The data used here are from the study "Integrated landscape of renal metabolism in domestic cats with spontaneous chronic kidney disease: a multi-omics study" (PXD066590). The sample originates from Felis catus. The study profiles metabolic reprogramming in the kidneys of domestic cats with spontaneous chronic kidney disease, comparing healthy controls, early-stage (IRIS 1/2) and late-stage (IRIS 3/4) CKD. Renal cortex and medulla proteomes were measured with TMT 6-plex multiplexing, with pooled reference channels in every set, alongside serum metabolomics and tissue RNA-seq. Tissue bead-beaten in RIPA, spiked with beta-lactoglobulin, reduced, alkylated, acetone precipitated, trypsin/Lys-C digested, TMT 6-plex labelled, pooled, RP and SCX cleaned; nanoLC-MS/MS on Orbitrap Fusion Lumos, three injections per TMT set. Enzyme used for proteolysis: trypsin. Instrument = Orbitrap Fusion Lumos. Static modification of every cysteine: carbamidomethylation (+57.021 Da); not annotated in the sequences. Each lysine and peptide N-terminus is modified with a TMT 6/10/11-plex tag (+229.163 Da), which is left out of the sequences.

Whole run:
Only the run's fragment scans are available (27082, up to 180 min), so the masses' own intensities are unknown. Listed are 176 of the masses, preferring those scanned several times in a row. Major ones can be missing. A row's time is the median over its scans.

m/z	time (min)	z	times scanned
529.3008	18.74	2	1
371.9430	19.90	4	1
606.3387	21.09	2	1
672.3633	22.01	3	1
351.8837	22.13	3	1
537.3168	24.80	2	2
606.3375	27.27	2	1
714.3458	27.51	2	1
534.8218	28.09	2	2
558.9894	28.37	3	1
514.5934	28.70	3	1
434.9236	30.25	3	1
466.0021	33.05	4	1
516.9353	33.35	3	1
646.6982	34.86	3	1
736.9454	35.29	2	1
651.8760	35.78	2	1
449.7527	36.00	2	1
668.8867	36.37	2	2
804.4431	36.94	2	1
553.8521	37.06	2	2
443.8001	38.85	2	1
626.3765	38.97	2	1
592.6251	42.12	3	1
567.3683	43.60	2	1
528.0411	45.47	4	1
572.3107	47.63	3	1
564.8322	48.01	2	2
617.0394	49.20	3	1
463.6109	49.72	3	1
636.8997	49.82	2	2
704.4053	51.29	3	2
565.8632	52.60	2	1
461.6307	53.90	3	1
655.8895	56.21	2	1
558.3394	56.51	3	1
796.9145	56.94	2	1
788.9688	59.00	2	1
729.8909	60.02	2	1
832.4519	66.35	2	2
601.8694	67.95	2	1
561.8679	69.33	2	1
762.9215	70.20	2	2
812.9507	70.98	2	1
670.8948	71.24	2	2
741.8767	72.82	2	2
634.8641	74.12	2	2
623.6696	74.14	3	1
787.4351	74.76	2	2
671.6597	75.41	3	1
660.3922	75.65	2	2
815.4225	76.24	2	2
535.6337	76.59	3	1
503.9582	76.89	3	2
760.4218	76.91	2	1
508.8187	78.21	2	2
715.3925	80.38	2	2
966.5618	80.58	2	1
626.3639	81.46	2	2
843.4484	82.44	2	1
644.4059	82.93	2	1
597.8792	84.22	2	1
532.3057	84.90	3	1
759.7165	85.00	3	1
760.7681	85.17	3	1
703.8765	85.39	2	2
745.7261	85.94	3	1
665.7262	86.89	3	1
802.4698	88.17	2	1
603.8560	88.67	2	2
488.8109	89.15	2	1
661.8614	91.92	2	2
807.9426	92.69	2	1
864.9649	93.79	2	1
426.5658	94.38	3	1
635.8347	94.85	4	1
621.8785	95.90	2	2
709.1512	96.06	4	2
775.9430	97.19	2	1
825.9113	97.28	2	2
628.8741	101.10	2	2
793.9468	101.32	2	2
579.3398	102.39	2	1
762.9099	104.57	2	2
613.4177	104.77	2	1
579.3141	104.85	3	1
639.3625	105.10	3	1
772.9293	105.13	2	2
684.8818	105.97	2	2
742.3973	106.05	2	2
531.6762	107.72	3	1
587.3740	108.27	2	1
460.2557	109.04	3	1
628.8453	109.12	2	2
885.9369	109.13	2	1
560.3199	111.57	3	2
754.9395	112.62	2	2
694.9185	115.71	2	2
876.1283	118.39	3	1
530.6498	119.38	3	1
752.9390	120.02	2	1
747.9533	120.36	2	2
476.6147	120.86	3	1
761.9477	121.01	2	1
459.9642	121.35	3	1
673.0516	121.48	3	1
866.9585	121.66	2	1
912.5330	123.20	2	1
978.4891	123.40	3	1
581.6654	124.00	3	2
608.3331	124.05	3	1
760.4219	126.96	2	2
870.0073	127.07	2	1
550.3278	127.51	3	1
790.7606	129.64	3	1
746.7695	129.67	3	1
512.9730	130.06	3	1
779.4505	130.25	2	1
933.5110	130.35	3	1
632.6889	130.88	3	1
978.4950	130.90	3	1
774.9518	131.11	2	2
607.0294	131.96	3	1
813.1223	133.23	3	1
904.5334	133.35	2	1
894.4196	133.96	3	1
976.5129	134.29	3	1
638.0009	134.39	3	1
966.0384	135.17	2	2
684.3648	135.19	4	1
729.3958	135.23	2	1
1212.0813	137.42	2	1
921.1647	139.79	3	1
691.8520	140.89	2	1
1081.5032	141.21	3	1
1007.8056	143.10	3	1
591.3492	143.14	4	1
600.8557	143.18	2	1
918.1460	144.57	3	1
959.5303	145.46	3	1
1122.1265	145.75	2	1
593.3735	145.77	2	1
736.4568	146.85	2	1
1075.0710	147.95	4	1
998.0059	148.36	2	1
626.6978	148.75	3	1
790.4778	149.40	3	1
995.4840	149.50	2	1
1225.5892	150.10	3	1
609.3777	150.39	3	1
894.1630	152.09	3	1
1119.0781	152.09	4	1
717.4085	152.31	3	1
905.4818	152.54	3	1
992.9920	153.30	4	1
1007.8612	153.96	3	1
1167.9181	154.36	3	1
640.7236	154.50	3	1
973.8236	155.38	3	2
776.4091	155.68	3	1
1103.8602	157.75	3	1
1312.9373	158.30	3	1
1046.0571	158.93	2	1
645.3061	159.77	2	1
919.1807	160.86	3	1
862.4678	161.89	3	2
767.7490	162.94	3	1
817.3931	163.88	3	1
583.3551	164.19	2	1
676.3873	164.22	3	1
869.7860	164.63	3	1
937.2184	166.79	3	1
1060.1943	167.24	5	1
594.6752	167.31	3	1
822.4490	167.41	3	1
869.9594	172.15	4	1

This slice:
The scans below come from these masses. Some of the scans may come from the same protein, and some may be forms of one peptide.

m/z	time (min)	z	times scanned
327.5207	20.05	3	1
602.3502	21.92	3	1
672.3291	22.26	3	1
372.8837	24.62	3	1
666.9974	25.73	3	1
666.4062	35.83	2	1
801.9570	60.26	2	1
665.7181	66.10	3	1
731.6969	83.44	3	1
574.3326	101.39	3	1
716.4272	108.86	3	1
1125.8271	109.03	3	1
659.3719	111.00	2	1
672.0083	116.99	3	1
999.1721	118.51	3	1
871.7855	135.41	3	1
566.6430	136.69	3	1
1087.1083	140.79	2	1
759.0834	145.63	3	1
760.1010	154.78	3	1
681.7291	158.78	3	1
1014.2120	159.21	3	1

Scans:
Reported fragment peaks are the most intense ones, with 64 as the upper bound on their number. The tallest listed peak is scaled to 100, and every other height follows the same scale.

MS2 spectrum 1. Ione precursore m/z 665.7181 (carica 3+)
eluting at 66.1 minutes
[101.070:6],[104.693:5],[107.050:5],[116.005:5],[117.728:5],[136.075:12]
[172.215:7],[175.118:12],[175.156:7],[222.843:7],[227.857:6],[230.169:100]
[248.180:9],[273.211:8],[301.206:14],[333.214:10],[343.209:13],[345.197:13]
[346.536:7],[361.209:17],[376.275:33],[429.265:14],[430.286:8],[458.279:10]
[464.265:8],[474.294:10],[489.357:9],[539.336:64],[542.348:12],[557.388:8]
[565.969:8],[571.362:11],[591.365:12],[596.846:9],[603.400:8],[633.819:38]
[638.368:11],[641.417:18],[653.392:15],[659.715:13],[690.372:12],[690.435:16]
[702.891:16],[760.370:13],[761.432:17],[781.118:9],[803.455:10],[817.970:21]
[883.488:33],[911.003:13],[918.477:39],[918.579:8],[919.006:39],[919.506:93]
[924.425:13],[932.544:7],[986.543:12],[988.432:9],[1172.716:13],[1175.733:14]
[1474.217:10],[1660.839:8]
Fragment matches:
ion	m/z
y1 +K	376.275
y4 +GTG	591.365
y6^2+ +KE	539.336
y7^2+ +D	596.846
y8^2+ +I	653.392
y10^2+ +SE	761.432
y11^2+ +I	817.970
b1 +M	361.209
b2 +I	474.294
b4 +SE	690.372
b5 +I	803.455
b6 +D	918.477
b7^2+ +K	638.368
b8^2+ +E	702.891
a1	333.214
precursor-H2O^3+	659.715
tag ion	230.169
Call: MISEIDKEGTGK - very strong
Likely co-fragmented peptide: AQIVSNLK (2+, m/z 665.93): b2 429.265, y2 489.357, b3 542.348, y3 603.400, b4 641.417, y4 690.435

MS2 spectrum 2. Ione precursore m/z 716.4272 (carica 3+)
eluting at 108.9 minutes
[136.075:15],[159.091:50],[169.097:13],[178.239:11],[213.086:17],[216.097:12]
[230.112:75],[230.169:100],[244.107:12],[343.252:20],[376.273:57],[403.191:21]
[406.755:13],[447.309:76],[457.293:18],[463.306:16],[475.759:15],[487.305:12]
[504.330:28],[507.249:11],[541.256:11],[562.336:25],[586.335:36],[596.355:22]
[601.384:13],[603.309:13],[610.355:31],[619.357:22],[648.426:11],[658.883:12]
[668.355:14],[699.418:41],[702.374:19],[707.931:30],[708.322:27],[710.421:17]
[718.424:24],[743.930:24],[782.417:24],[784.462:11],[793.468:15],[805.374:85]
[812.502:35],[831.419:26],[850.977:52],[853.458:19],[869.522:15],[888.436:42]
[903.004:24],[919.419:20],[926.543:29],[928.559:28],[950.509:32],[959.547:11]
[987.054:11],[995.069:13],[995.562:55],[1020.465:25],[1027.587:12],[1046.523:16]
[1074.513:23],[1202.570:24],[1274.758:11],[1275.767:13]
Fragment matches:
ion	m/z
y1 +K	376.273
y2 +A	447.309
y3 +N(+0.98)	562.336
y5 +GV	718.424
y7 +PL	928.559
y9^2+ +KE	707.931
y12^2+ +NFE	903.004
b1 +I	343.252
b2 +N	457.293
b6^2+	610.355
b7^2+ +P	658.883
b9^2+ +LG	743.930
b10^2+ +V	793.468
b11^2+ +N(+0.98)	850.977
y9-NH3^2+	699.418
b10-H2O^2+	784.462
precursor-H2O^3+	710.421
tag ion	230.169
Call: INFEKEPLGVN(+0.98)AK - very strong

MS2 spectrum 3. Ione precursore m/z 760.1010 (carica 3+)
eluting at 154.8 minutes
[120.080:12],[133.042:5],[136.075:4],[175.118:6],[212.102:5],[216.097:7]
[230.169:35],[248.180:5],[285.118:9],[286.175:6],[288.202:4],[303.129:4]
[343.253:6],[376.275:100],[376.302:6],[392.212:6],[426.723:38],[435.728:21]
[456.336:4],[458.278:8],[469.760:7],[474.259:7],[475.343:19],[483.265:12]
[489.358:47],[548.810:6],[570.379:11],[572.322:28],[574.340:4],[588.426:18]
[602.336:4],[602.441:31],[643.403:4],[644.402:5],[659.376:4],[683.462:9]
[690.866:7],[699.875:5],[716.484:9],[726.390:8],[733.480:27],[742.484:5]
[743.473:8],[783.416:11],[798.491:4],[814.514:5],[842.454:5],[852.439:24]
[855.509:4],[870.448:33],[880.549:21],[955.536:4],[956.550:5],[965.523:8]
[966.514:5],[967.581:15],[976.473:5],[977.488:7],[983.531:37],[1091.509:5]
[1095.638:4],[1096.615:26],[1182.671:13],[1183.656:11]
Fragment matches:
ion	m/z
y1 +K	376.275
y2 +L	489.358
y3 +L	602.441
y4 +M	733.480
y5 +F	880.549
y6 +S	967.581
y7 +Q	1095.638
y8 +S	1182.671
b2 +VE	458.278
b3 +N	572.322
b5 +PN	783.416
b6 +S	870.448
b7 +L	983.531
b8 +I	1096.615
b9 +S	1183.656
b6-H2O	852.439
b7-H2O	965.523
b7-NH3	966.514
a6	842.454
a7	955.536
int(NP)	212.102
int(SQ)	216.097
int(SQS-H2O)	285.118
int(SQS)	303.129
F immonium	120.080
tag ion	230.169
Call: VENPNSLISQSFMLLK - very strong

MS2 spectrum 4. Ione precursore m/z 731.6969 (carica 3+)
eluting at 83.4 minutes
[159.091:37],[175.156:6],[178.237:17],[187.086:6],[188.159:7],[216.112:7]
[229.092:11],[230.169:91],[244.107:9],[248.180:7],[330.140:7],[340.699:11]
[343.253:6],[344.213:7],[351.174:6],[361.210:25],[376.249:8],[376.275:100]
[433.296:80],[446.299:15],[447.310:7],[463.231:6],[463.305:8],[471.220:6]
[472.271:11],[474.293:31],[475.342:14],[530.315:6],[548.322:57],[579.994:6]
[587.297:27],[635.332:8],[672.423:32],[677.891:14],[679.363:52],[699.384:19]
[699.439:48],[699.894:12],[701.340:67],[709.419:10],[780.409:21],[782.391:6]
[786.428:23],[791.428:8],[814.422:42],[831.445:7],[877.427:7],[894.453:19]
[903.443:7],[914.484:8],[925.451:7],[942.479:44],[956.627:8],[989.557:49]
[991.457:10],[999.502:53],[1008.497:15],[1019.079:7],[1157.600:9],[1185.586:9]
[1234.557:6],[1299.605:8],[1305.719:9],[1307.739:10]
Fragment matches:
ion	m/z
y1 +K	376.275
y2 +G	433.296
y3 +D	548.322
y4 +M	679.363
y5 +T	780.409
y6 +N	894.453
y7 +N	1008.497
b1 +N	344.213
b2 +Q	472.271
b3 +D	587.297
b4 +N	701.340
b5 +L	814.422
b6 +Q	942.479
b7 +G	999.502
b8 +W	1185.586
y3-H2O	530.315
y6-NH3	877.427
a5	786.428
a6	914.484
int(GW-CO)	216.112
int(NN)	229.092
int(GW)	244.107
int(NNT)	330.140
int(QDNL)	471.220
W immonium	159.091
tag ion	230.169
Call: NQDNLQGWNNTMDGK - very strong

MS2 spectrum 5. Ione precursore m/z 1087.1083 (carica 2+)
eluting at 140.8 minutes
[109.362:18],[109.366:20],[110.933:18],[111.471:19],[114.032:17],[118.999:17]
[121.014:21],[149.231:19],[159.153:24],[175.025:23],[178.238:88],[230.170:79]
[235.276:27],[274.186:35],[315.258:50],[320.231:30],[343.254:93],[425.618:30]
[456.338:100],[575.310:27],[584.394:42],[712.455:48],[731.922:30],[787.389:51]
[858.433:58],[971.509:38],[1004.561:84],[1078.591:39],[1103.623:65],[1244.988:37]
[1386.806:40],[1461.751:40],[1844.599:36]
Fragment matches:
ion	m/z
y2 +VR	274.186
y7	787.389
y8 +A	858.433
y9 +L	971.509
y13	1461.751
b1 +L	343.254
b2 +I	456.338
b3 +Q	584.394
b4 +Q	712.455
b6 +YE	1004.561
b7 +V	1103.623
b10 +VLA	1386.806
a1	315.258
precursor-NH3^2+	1078.591
tag ion	230.170
Call: LIQQYEVVLAPETGEVR - very strong

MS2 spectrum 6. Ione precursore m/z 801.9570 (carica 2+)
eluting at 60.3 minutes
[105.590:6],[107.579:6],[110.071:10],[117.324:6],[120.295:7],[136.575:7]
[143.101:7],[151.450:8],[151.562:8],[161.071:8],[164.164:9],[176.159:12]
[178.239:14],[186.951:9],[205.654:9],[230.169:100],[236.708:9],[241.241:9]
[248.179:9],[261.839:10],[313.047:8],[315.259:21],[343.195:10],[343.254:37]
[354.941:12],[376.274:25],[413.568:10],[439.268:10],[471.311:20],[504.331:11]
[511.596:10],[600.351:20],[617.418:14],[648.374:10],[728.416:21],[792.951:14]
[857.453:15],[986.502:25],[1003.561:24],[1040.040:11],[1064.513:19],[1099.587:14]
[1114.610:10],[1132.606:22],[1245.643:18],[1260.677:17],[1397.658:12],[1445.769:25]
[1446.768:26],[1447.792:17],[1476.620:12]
Fragment matches:
ion	m/z
y1 +K	376.274
y2 +Q	504.331
y3 +L	617.418
y7	1003.561
y8 +E	1132.606
y9 +Q	1260.677
b1 +I	343.254
b2 +Q	471.311
b3 +E	600.351
b5 +GA	728.416
b6 +E	857.453
b7 +E	986.502
b8 +L	1099.587
y8-H2O	1114.610
a1	315.259
precursor-H2O^2+	792.951
tag ion	230.169
Call: IQEGAEELQK - very strong

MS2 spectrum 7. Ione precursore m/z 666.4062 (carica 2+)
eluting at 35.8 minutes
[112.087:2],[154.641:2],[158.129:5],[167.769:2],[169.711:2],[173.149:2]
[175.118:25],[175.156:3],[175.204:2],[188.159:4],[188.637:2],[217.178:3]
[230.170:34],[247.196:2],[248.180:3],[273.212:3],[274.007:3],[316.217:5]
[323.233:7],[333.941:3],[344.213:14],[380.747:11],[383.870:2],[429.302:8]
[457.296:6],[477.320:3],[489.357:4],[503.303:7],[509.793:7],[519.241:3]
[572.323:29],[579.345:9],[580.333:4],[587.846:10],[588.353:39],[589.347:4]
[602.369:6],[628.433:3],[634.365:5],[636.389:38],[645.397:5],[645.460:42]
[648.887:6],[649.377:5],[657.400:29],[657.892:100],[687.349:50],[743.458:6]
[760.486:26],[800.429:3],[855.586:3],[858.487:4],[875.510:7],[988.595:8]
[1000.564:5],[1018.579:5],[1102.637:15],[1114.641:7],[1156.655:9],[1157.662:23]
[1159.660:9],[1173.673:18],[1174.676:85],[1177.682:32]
Fragment matches:
ion	m/z
y3 +LRK	645.460
y4 +D	760.486
y4^2+	380.747
y5 +N(+0.98)	875.510
y6 +L	988.595
b1 +N	344.213
b2 +L	457.296
b3 +N(+0.98)	572.323
b4 +D	687.349
b5 +L	800.429
y3-NH3	628.433
y4-NH3	743.458
y5-NH3	858.487
a1	316.217
a2	429.302
precursor-H2O^2+	657.400
precursor-NH3^2+	657.892
R-NH3 immonium	112.087
tag ion	230.170
Call: NLN(+0.98)DLRK - very strong

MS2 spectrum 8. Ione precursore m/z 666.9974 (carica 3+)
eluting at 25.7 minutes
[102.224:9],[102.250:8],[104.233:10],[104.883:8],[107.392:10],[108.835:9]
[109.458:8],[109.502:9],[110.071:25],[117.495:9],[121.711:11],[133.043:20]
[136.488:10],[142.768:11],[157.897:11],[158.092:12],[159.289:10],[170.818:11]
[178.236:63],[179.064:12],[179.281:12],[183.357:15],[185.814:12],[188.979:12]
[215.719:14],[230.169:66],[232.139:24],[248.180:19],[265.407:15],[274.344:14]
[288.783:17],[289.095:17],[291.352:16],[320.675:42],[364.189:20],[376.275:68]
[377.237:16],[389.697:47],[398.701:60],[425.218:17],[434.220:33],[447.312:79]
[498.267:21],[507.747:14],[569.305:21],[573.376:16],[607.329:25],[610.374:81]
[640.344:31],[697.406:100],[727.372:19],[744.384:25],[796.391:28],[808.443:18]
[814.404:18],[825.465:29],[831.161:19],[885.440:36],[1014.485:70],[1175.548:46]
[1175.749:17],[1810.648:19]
Fragment matches:
ion	m/z
y1 +K	376.275
y2 +A	447.312
y3 +Y	610.374
y4 +S	697.406
y5 +Q	825.465
b2 +HM	498.267
b3 +A	569.305
b4 +A	640.344
b4^2+	320.675
b5 +S	727.372
b5^2+	364.189
b6 +S	814.404
b7 +A	885.440
b8 +E	1014.485
b8^2+	507.747
y5-NH3	808.443
b6-H2O	796.391
b6-H2O^2+	398.701
b7-H2O^2+	434.220
int(CQ)	289.095
H immonium	110.071
C(cam) immonium	133.043
tag ion	230.169
Call: HMAASSAECQSYAK - very strong

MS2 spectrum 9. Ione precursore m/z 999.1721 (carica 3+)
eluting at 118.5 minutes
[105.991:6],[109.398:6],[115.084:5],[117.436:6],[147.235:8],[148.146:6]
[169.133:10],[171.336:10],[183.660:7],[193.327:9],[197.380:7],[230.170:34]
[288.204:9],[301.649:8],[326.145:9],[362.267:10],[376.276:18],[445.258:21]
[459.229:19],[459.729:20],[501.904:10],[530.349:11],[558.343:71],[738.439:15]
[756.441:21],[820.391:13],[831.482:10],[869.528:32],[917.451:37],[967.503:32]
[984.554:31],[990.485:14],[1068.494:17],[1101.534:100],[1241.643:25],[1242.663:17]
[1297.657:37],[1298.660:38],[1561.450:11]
Fragment matches:
ion	m/z
y2 +LR	288.204
y7	820.391
y8 +P	917.451
y8^2+	459.229
y10 +PS	1101.534
y12 +PV	1297.657
b2 +SQ	445.258
b3 +L	558.343
b5 +PT	756.441
b6 +L	869.528
b7 +D	984.554
b9 +QE	1241.643
b10 +G	1298.660
b5-H2O	738.439
a3	530.349
tag ion	230.170
y8^2+ iso1	459.729
Call: SQLPTLDQEGGTQNPVPSPGMSQELR - strong

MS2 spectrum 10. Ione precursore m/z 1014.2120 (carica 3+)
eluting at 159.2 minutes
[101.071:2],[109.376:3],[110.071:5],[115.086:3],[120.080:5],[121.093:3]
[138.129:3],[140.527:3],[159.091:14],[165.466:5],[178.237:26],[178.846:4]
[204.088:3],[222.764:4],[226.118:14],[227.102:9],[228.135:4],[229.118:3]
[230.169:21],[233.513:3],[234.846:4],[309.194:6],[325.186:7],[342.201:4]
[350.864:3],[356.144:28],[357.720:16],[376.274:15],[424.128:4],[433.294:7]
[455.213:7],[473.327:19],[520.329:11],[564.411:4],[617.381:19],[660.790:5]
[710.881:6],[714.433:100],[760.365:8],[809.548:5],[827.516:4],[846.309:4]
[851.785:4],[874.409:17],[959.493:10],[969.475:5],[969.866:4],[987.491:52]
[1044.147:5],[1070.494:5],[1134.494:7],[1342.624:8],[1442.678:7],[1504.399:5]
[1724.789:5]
Fragment matches:
ion	m/z
y1 +K	376.274
y2 +G	433.294
y3 +S	520.329
y4 +P	617.381
y4^2+	309.194
y5 +P	714.433
y5^2+	357.720
y6 +L	827.516
b5	760.365
b7 +GG	874.409
b8 +L	987.491
b11 +PEE	1342.624
b8-H2O	969.475
a8	959.493
int(PE)	227.102
int(NL)	228.135
int(EV)	229.118
int(GGLP)	325.186
int(EVL)	342.201
int(PEE)	356.144
int(PEEV)	455.213
Q immonium	101.071
F immonium	120.080
tag ion	230.169
Call: QEGTDGGLPEEVLFGNLDLLPPSGK - strong

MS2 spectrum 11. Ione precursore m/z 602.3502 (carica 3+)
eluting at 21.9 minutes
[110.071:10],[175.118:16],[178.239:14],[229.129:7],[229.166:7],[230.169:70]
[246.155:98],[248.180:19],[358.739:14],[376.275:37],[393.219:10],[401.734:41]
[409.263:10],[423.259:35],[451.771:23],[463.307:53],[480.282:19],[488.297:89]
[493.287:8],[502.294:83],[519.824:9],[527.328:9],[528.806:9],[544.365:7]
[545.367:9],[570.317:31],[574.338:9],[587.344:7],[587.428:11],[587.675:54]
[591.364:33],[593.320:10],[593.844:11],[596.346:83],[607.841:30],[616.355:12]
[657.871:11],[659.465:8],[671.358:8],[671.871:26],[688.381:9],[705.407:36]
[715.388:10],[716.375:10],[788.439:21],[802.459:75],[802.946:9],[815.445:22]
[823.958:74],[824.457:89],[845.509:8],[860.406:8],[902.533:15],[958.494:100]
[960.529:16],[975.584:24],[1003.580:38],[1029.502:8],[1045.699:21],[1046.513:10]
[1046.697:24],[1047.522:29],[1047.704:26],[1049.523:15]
Fragment matches:
ion	m/z
y1 +K	376.275
y2 +S	463.307
y3 +Q	591.364
y4 +N	705.407
y5 +P	802.459
y5^2+	401.734
y7 +GT	960.529
b1 +K	587.428
b2^2+ +E	358.739
b3 +E	845.509
b3^2+	423.259
b4 +G	902.533
b4^2+	451.771
b5 +T	1003.580
b5^2+	502.294
b7^2+ +PN	607.841
b8^2+ +Q	671.871
b9^2+ +S	715.388
y3-NH3	574.338
y4-NH3	688.381
y5-NH3^2+	393.219
b5-H2O^2+	493.287
a5	975.584
precursor-H2O^3+	596.346
tag ion	230.169
Call: KEEGTPNQSK - very strong

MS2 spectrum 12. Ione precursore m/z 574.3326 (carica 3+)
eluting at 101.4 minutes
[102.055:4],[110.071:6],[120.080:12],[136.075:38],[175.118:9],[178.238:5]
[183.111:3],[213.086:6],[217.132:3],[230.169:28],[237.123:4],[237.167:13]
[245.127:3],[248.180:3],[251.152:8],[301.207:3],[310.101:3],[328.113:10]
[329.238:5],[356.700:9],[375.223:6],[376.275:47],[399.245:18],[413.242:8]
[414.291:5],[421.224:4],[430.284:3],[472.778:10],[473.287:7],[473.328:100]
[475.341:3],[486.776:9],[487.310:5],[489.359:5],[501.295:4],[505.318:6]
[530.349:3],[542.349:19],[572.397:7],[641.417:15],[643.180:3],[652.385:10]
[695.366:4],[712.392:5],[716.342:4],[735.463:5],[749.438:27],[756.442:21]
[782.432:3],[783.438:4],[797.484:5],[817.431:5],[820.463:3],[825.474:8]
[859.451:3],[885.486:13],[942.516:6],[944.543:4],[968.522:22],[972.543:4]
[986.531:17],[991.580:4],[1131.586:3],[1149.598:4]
Fragment matches:
ion	m/z
y1 +K	376.275
y2 +E	505.318
y3 +F	652.385
y4 +P	749.438
y4^2+	375.223
b2 +RD	501.295
b2^2+	251.152
b4 +PN	712.392
b4^2+	356.700
b5 +L	825.474
b5^2+	413.242
b6 +F	972.543
b6^2+	486.776
y2-H2O	487.310
y6-H2O	991.580
b4-NH3	695.366
a5	797.484
a6	944.543
E immonium	102.055
F immonium	120.080
tag ion	230.169
Call: RDPNLFPFEK - very strong

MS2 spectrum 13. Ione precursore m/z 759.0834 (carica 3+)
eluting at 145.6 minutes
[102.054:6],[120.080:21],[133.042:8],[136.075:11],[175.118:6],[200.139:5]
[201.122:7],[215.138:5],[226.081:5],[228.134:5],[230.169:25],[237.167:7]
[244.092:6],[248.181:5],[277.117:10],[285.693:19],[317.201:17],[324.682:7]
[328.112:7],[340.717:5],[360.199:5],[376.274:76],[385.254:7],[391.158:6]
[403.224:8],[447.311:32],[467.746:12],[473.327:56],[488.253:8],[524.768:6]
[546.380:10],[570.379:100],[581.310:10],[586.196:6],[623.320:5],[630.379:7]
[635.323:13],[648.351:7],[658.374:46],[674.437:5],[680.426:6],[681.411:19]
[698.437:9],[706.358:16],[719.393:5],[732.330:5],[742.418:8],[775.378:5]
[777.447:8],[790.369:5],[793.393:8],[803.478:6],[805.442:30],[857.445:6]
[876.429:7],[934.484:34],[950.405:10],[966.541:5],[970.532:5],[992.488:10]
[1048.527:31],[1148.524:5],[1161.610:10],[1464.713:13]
Fragment matches:
ion	m/z
y1 +K	376.274
y2 +P	473.327
y2^2+	237.167
y3 +P	570.379
y3^2+	285.693
y4 +Q	698.437
b1 +S	317.201
b4 +PPF	658.374
b5 +F	805.442
b6 +E	934.484
b7 +N	1048.527
b8 +L	1161.610
b11 +TSD	1464.713
y4-H2O	680.426
y4-NH3	681.411
a4	630.379
a5	777.447
int(NL-CO)	200.139
int(LT)	215.138
int(EN-H2O)	226.081
int(NL)	228.134
int(EN)	244.092
int(FE)	277.117
int(FEN)	391.158
int(PPFFEN)	732.330
E immonium	102.054
F immonium	120.080
tag ion	230.169
Call: SPPFFENLTSDIQPPK - very strong

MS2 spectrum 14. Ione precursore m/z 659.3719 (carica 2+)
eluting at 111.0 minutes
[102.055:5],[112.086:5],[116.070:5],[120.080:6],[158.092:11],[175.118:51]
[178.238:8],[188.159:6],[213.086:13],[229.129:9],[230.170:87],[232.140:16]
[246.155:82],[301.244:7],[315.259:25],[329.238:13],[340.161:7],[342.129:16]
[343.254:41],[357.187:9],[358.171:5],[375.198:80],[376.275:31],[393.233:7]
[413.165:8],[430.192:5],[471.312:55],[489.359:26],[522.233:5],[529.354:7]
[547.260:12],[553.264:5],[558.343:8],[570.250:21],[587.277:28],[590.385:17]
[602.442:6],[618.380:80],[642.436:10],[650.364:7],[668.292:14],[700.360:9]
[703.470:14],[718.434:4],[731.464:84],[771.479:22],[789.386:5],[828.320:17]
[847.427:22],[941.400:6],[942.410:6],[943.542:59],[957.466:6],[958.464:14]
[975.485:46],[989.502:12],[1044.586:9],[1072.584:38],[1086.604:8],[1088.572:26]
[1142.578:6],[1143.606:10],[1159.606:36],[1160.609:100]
Fragment matches:
ion	m/z
y1 +R	175.118
y2 +G	232.140
y4 +WE	547.260
y6 +LE	789.386
y8 +TV	989.502
b1 +V	329.238
b3 +TV	529.354
b4 +L	642.436
b5 +E	771.479
b7 +WE	1086.604
y1-NH3	158.092
a1	301.244
precursor-H2O^2+	650.364
E immonium	102.055
R-NH3 immonium	112.086
tag ion	230.170
Call: VTVLEWEGR - strong

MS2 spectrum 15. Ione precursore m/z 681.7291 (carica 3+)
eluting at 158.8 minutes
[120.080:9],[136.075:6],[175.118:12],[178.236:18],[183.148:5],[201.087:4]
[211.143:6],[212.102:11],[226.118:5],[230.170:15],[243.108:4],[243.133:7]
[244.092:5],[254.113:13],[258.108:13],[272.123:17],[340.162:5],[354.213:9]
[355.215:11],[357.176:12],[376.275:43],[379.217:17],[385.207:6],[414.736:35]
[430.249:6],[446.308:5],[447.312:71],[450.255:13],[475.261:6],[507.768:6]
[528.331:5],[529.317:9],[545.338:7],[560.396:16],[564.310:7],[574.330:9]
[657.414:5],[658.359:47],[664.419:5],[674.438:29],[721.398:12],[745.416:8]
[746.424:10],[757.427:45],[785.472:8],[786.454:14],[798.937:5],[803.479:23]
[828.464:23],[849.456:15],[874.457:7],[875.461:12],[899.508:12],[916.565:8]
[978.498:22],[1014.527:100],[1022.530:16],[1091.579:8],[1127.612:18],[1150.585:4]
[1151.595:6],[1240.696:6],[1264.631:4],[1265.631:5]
Fragment matches:
ion	m/z
y1 +K	376.275
y2 +A	447.312
y3 +L	560.396
y4 +N	674.438
y5 +E	803.479
y6 +L	916.565
b2 +AE	430.249
b3 +V	529.317
b4 +E	658.359
b5 +V	757.427
b6 +A	828.464
b7 +A	899.508
b8 +D	1014.527
b9 +L	1127.612
b10 +L	1240.696
y4-NH3	657.414
y5-H2O	785.472
y5-NH3	786.454
int(LE)	243.133
int(EN)	244.092
int(AAD)	258.108
int(LEN)	357.176
tag ion	230.170
Call: AEVEVAADLLENLAK - very strong

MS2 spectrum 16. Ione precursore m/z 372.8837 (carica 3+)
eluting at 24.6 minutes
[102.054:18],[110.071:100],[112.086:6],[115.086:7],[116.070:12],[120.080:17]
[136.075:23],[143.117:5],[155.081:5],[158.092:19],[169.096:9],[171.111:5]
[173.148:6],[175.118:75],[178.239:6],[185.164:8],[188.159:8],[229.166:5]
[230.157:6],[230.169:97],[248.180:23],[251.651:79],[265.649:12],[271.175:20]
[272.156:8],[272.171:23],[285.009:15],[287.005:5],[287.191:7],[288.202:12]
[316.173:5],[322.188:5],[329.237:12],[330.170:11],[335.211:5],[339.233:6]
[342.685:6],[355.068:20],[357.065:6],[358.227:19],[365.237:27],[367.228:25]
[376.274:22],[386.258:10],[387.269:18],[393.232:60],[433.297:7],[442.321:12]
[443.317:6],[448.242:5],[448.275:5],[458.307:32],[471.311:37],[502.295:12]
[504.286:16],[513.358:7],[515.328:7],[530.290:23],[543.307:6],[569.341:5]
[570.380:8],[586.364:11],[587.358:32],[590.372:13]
Fragment matches:
ion	m/z
y1 +R	175.118
y2 +L	288.202
y3 +V	387.269
y4 +A	458.307
b1 +Y	393.232
b2 +H	530.290
b2^2+	265.649
b3^2+ +E	330.170
y1-NH3	158.092
y2-NH3	271.175
y5-H2O	569.341
a1	365.237
a2	502.295
int(AV-CO)	143.117
int(AV)	171.111
E immonium	102.054
H immonium	110.071
R-NH3 immonium	112.086
Y immonium	136.075
tag ion	230.169
Call: YHEAVLR - very strong

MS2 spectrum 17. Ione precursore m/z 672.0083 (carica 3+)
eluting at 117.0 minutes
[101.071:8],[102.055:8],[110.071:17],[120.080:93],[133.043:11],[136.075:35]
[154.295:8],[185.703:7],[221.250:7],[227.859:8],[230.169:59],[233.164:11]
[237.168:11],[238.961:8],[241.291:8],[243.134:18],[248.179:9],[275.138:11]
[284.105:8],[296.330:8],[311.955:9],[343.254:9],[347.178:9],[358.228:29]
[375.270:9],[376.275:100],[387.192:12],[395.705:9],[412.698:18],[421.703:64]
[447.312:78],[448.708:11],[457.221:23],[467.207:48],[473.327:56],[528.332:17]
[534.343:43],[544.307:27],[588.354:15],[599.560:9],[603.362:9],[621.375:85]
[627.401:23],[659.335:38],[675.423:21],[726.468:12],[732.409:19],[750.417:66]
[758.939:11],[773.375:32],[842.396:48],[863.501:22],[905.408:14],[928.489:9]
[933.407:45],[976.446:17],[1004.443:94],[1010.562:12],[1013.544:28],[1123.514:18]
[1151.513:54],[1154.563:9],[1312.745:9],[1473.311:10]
Fragment matches:
ion	m/z
y1 +K	376.275
y2 +A	447.312
y3 +S	534.343
y4 +S	621.375
y5 +E	750.417
y6 +L	863.501
y7 +F	1010.562
b1 +Q	358.228
b2 +W	544.307
b3 +N(+0.98)	659.335
b4 +N	773.375
b5 +C	933.407
b6 +A	1004.443
b7 +F	1151.513
y4-H2O	603.362
y5-H2O	732.409
a5	905.408
a6	976.446
a7	1123.514
int(LE)	243.134
Q immonium	101.071
E immonium	102.055
F immonium	120.080
C(cam) immonium	133.043
tag ion	230.169
Call: QWN(+0.98)NCAFLESSAK - very strong

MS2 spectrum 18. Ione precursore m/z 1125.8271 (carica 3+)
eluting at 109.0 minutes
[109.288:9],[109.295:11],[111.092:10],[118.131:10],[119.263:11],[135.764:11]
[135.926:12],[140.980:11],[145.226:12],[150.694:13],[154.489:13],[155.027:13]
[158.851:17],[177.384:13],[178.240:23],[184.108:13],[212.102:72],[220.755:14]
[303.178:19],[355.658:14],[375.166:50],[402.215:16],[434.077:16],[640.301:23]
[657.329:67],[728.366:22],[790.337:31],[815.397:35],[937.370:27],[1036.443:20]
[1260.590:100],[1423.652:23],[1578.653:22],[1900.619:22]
Fragment matches:
ion	m/z
y2 +QR	303.178
y5 +PQE	657.329
y6 +A	728.366
y7 +S	815.397
y11	1260.590
y12 +Y	1423.652
b2 +DG	402.215
b5 +PMC	790.337
b6 +M(+15.99)	937.370
b7 +V	1036.443
b13	1578.653
y5-NH3	640.301
int(PN-CO)	184.108
int(PN)	212.102
int(PNY)	375.166
Call: DGPMCM(+15.99)VDNQGGAPNYYPNSFSAPQEQR - strong

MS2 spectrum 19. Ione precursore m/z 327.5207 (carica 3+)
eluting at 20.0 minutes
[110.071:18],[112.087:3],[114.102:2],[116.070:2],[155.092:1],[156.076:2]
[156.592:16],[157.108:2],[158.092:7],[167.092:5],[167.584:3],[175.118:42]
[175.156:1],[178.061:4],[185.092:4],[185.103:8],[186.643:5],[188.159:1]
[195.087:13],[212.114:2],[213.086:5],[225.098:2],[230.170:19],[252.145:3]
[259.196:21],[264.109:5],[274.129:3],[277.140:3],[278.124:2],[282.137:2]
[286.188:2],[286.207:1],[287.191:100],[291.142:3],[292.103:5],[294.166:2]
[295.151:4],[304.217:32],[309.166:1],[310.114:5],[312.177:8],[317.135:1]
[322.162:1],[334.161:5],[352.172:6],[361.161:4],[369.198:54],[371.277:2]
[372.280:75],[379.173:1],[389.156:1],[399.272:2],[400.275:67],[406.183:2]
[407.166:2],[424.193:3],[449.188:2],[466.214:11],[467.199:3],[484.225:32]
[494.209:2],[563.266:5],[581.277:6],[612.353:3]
Fragment matches:
ion	m/z
y1 +R	175.118
y2 +H	312.177
y2^2+	156.592
y3 +G	369.198
y3^2+	185.103
y4 +D	484.225
y5 +P	581.277
y5^2+	291.142
b1 +G	287.191
b2 +I	400.275
b4 +PD	612.353
y1-H2O	157.108
y1-NH3	158.092
y2-H2O	294.166
y2-NH3	295.151
y3-NH3	352.172
y4-H2O	466.214
y4-NH3	467.199
y5-H2O	563.266
y5-H2O^2+	282.137
a1	259.196
a2	372.280
int(GH-CO)	167.092
int(PD-CO)	185.092
int(GH)	195.087
int(PD)	213.086
int(DGH)	310.114
int(PDGH)	407.166
H immonium	110.071
R-NH3 immonium	112.087
tag ion	230.170
Call: GIPDGHR - very strong

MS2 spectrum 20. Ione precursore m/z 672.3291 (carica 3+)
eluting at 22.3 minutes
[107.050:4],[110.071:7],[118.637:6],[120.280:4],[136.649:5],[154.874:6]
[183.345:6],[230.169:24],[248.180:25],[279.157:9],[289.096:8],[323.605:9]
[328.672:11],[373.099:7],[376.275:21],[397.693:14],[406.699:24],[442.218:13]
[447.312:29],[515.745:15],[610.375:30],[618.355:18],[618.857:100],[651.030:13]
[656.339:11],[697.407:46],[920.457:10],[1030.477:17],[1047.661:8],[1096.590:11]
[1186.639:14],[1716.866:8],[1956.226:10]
Relative to scan 8, this peptide measures about 16.00 Da heavier. The peaks in common include that scan's y1, y2, y3 and y4. Moved by the same mass, divided by the ion's charge: that scan's b4 to 656.339, b4^2+ to 328.672, b8 to 1030.477, b8^2+ to 515.745.
Fragment matches:
ion	m/z
y1 +K	376.275
y2 +A	447.312
y3 +Y	610.375
y4 +S	697.407
b4	656.339
b4^2+	328.672
b8	1030.477
b8^2+	515.745
b6-H2O^2+	406.699
b7-H2O^2+	442.218
int(CQ)	289.096
H immonium	110.071
tag ion	230.169
Call: HM(+15.99)AASSAECQSYAK - strong

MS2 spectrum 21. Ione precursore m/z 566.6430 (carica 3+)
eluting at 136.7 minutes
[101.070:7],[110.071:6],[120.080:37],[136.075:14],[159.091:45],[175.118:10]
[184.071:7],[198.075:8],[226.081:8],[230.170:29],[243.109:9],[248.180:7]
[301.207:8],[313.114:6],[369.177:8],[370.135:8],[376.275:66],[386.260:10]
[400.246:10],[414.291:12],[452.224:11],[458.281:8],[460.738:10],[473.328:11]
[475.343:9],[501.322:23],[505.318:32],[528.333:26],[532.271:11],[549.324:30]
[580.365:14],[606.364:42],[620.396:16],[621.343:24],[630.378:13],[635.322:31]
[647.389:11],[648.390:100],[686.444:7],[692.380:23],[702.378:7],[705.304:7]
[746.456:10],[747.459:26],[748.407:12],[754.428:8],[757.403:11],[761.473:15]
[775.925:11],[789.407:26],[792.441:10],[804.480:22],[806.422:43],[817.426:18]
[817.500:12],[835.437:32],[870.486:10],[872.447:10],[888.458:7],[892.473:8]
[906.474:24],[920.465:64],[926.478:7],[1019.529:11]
Fragment matches:
ion	m/z
y1 +K	376.275
y2 +E	505.318
y3 +T	606.364
y4 +W	792.441
b3 +FEE	635.322
b4 +L	748.407
b5 +S	835.437
b6 +A	906.474
b5-H2O	817.426
b6-H2O	888.458
F immonium	120.080
W immonium	159.091
tag ion	230.170
Call: FEELSAWTEK - very strong

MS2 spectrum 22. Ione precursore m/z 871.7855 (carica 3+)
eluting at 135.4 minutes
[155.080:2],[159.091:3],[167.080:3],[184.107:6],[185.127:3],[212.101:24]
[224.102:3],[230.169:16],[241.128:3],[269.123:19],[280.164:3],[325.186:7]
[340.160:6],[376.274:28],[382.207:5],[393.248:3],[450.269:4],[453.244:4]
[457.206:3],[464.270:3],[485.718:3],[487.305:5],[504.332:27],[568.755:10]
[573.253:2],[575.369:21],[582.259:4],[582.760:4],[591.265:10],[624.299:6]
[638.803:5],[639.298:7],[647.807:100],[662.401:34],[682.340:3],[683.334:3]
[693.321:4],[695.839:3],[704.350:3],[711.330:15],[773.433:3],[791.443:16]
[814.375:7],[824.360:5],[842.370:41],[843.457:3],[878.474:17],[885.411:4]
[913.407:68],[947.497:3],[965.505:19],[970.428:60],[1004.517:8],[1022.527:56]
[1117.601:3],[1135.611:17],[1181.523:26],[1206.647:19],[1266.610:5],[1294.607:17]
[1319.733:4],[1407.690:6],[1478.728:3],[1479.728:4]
Fragment matches:
ion	m/z
y1 +K	376.274
y2 +Q	504.332
y3 +A	575.369
y4 +S	662.401
y5 +E	791.443
y6 +S	878.474
y7 +S	965.505
y8 +G	1022.527
y9 +I	1135.611
y10 +A	1206.647
y11 +I	1319.733
b2 +SF	464.270
b3 +C	624.299
b4 +S	711.330
b5 +M	842.370
b6 +A	913.407
b7 +G	970.428
b9 +PN	1181.523
b10 +L	1294.607
b11 +I	1407.690
b12 +A	1478.728
y2-NH3	487.305
y5-H2O	773.433
y7-H2O	947.497
y8-H2O	1004.517
y9-H2O	1117.601
b4-H2O	693.321
b5-H2O	824.360
a4	683.334
a5	814.375
a6	885.411
a10	1266.610
int(GP)	155.080
int(PN-CO)	184.107
int(IA)	185.127
int(PN)	212.101
int(GPN)	269.123
int(PNL)	325.186
int(AGPN)	340.160
int(GPNL)	382.207
tag ion	230.169
b12 iso1	1479.728
Call: SFCSMAGPNLIAIGSSESAQK - very strong

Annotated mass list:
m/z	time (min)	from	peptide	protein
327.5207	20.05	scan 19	GIPDGHR	CAT
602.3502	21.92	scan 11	KEEGTPNQSK	RRBP1
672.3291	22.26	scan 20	HM(+15.99)AASSAECQSYAK	RRBP1
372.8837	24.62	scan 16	YHEAVLR	KMO
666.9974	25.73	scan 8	HMAASSAECQSYAK	RRBP1
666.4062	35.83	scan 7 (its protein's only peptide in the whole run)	NLN(+0.98)DLRK	MIA2 (rests on one peptide)
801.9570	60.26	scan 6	IQEGAEELQK	ADP-ribosylation factor (A0ABI7ZT40)
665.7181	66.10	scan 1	MISEIDKEGTGK	CETN2
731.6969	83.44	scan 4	NQDNLQGWNNTMDGK	CMPK1
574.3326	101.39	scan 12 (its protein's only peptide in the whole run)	RDPNLFPFEK	MRPL40 (rests on one peptide)
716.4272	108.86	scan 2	INFEKEPLGVN(+0.98)AK	ACO1
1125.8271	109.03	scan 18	DGPMCM(+15.99)VDNQGGAPNYYPNSFSAPQEQR	CAT
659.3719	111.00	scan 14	VTVLEWEGR	GGACT
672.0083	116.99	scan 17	QWN(+0.98)NCAFLESSAK	RAP1B
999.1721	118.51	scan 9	SQLPTLDQEGGTQNPVPSPGMSQELR	YAP1
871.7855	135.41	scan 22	SFCSMAGPNLIAIGSSESAQK	DDAH1
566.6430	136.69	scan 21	FEELSAWTEK	OPTN
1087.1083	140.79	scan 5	LIQQYEVVLAPETGEVR	CYP27A1
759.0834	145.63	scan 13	SPPFFENLTSDIQPPK	ACO1
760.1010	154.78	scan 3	VENPNSLISQSFMLLK	ANK3
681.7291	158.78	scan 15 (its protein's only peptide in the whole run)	AEVEVAADLLENLAK	GET4 (rests on one peptide)
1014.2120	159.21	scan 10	QEGTDGGLPEEVLFGNLDLLPPSGK	CCAR2

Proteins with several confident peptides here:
- Scans 2 and 13: 2 peptides of Iron-responsive element-binding protein 1 (ACO1, A0ABI7X6T6). These scans cover residues 601-613 and 678-693 of its 922 residues.
- Scans 8, 11 and 20: 2 peptides of Ribosome receptor lysine/proline rich domain-containing protein (RRBP1, A0ABI7VW46). These scans cover residues 467-476 and 1272-1285 of its 1474 residues.
- Scans 18 and 19: 2 peptides of Catalase (CAT, A0ABI7Z787). These scans cover residues 254-260 and 439-466 of its 577 residues.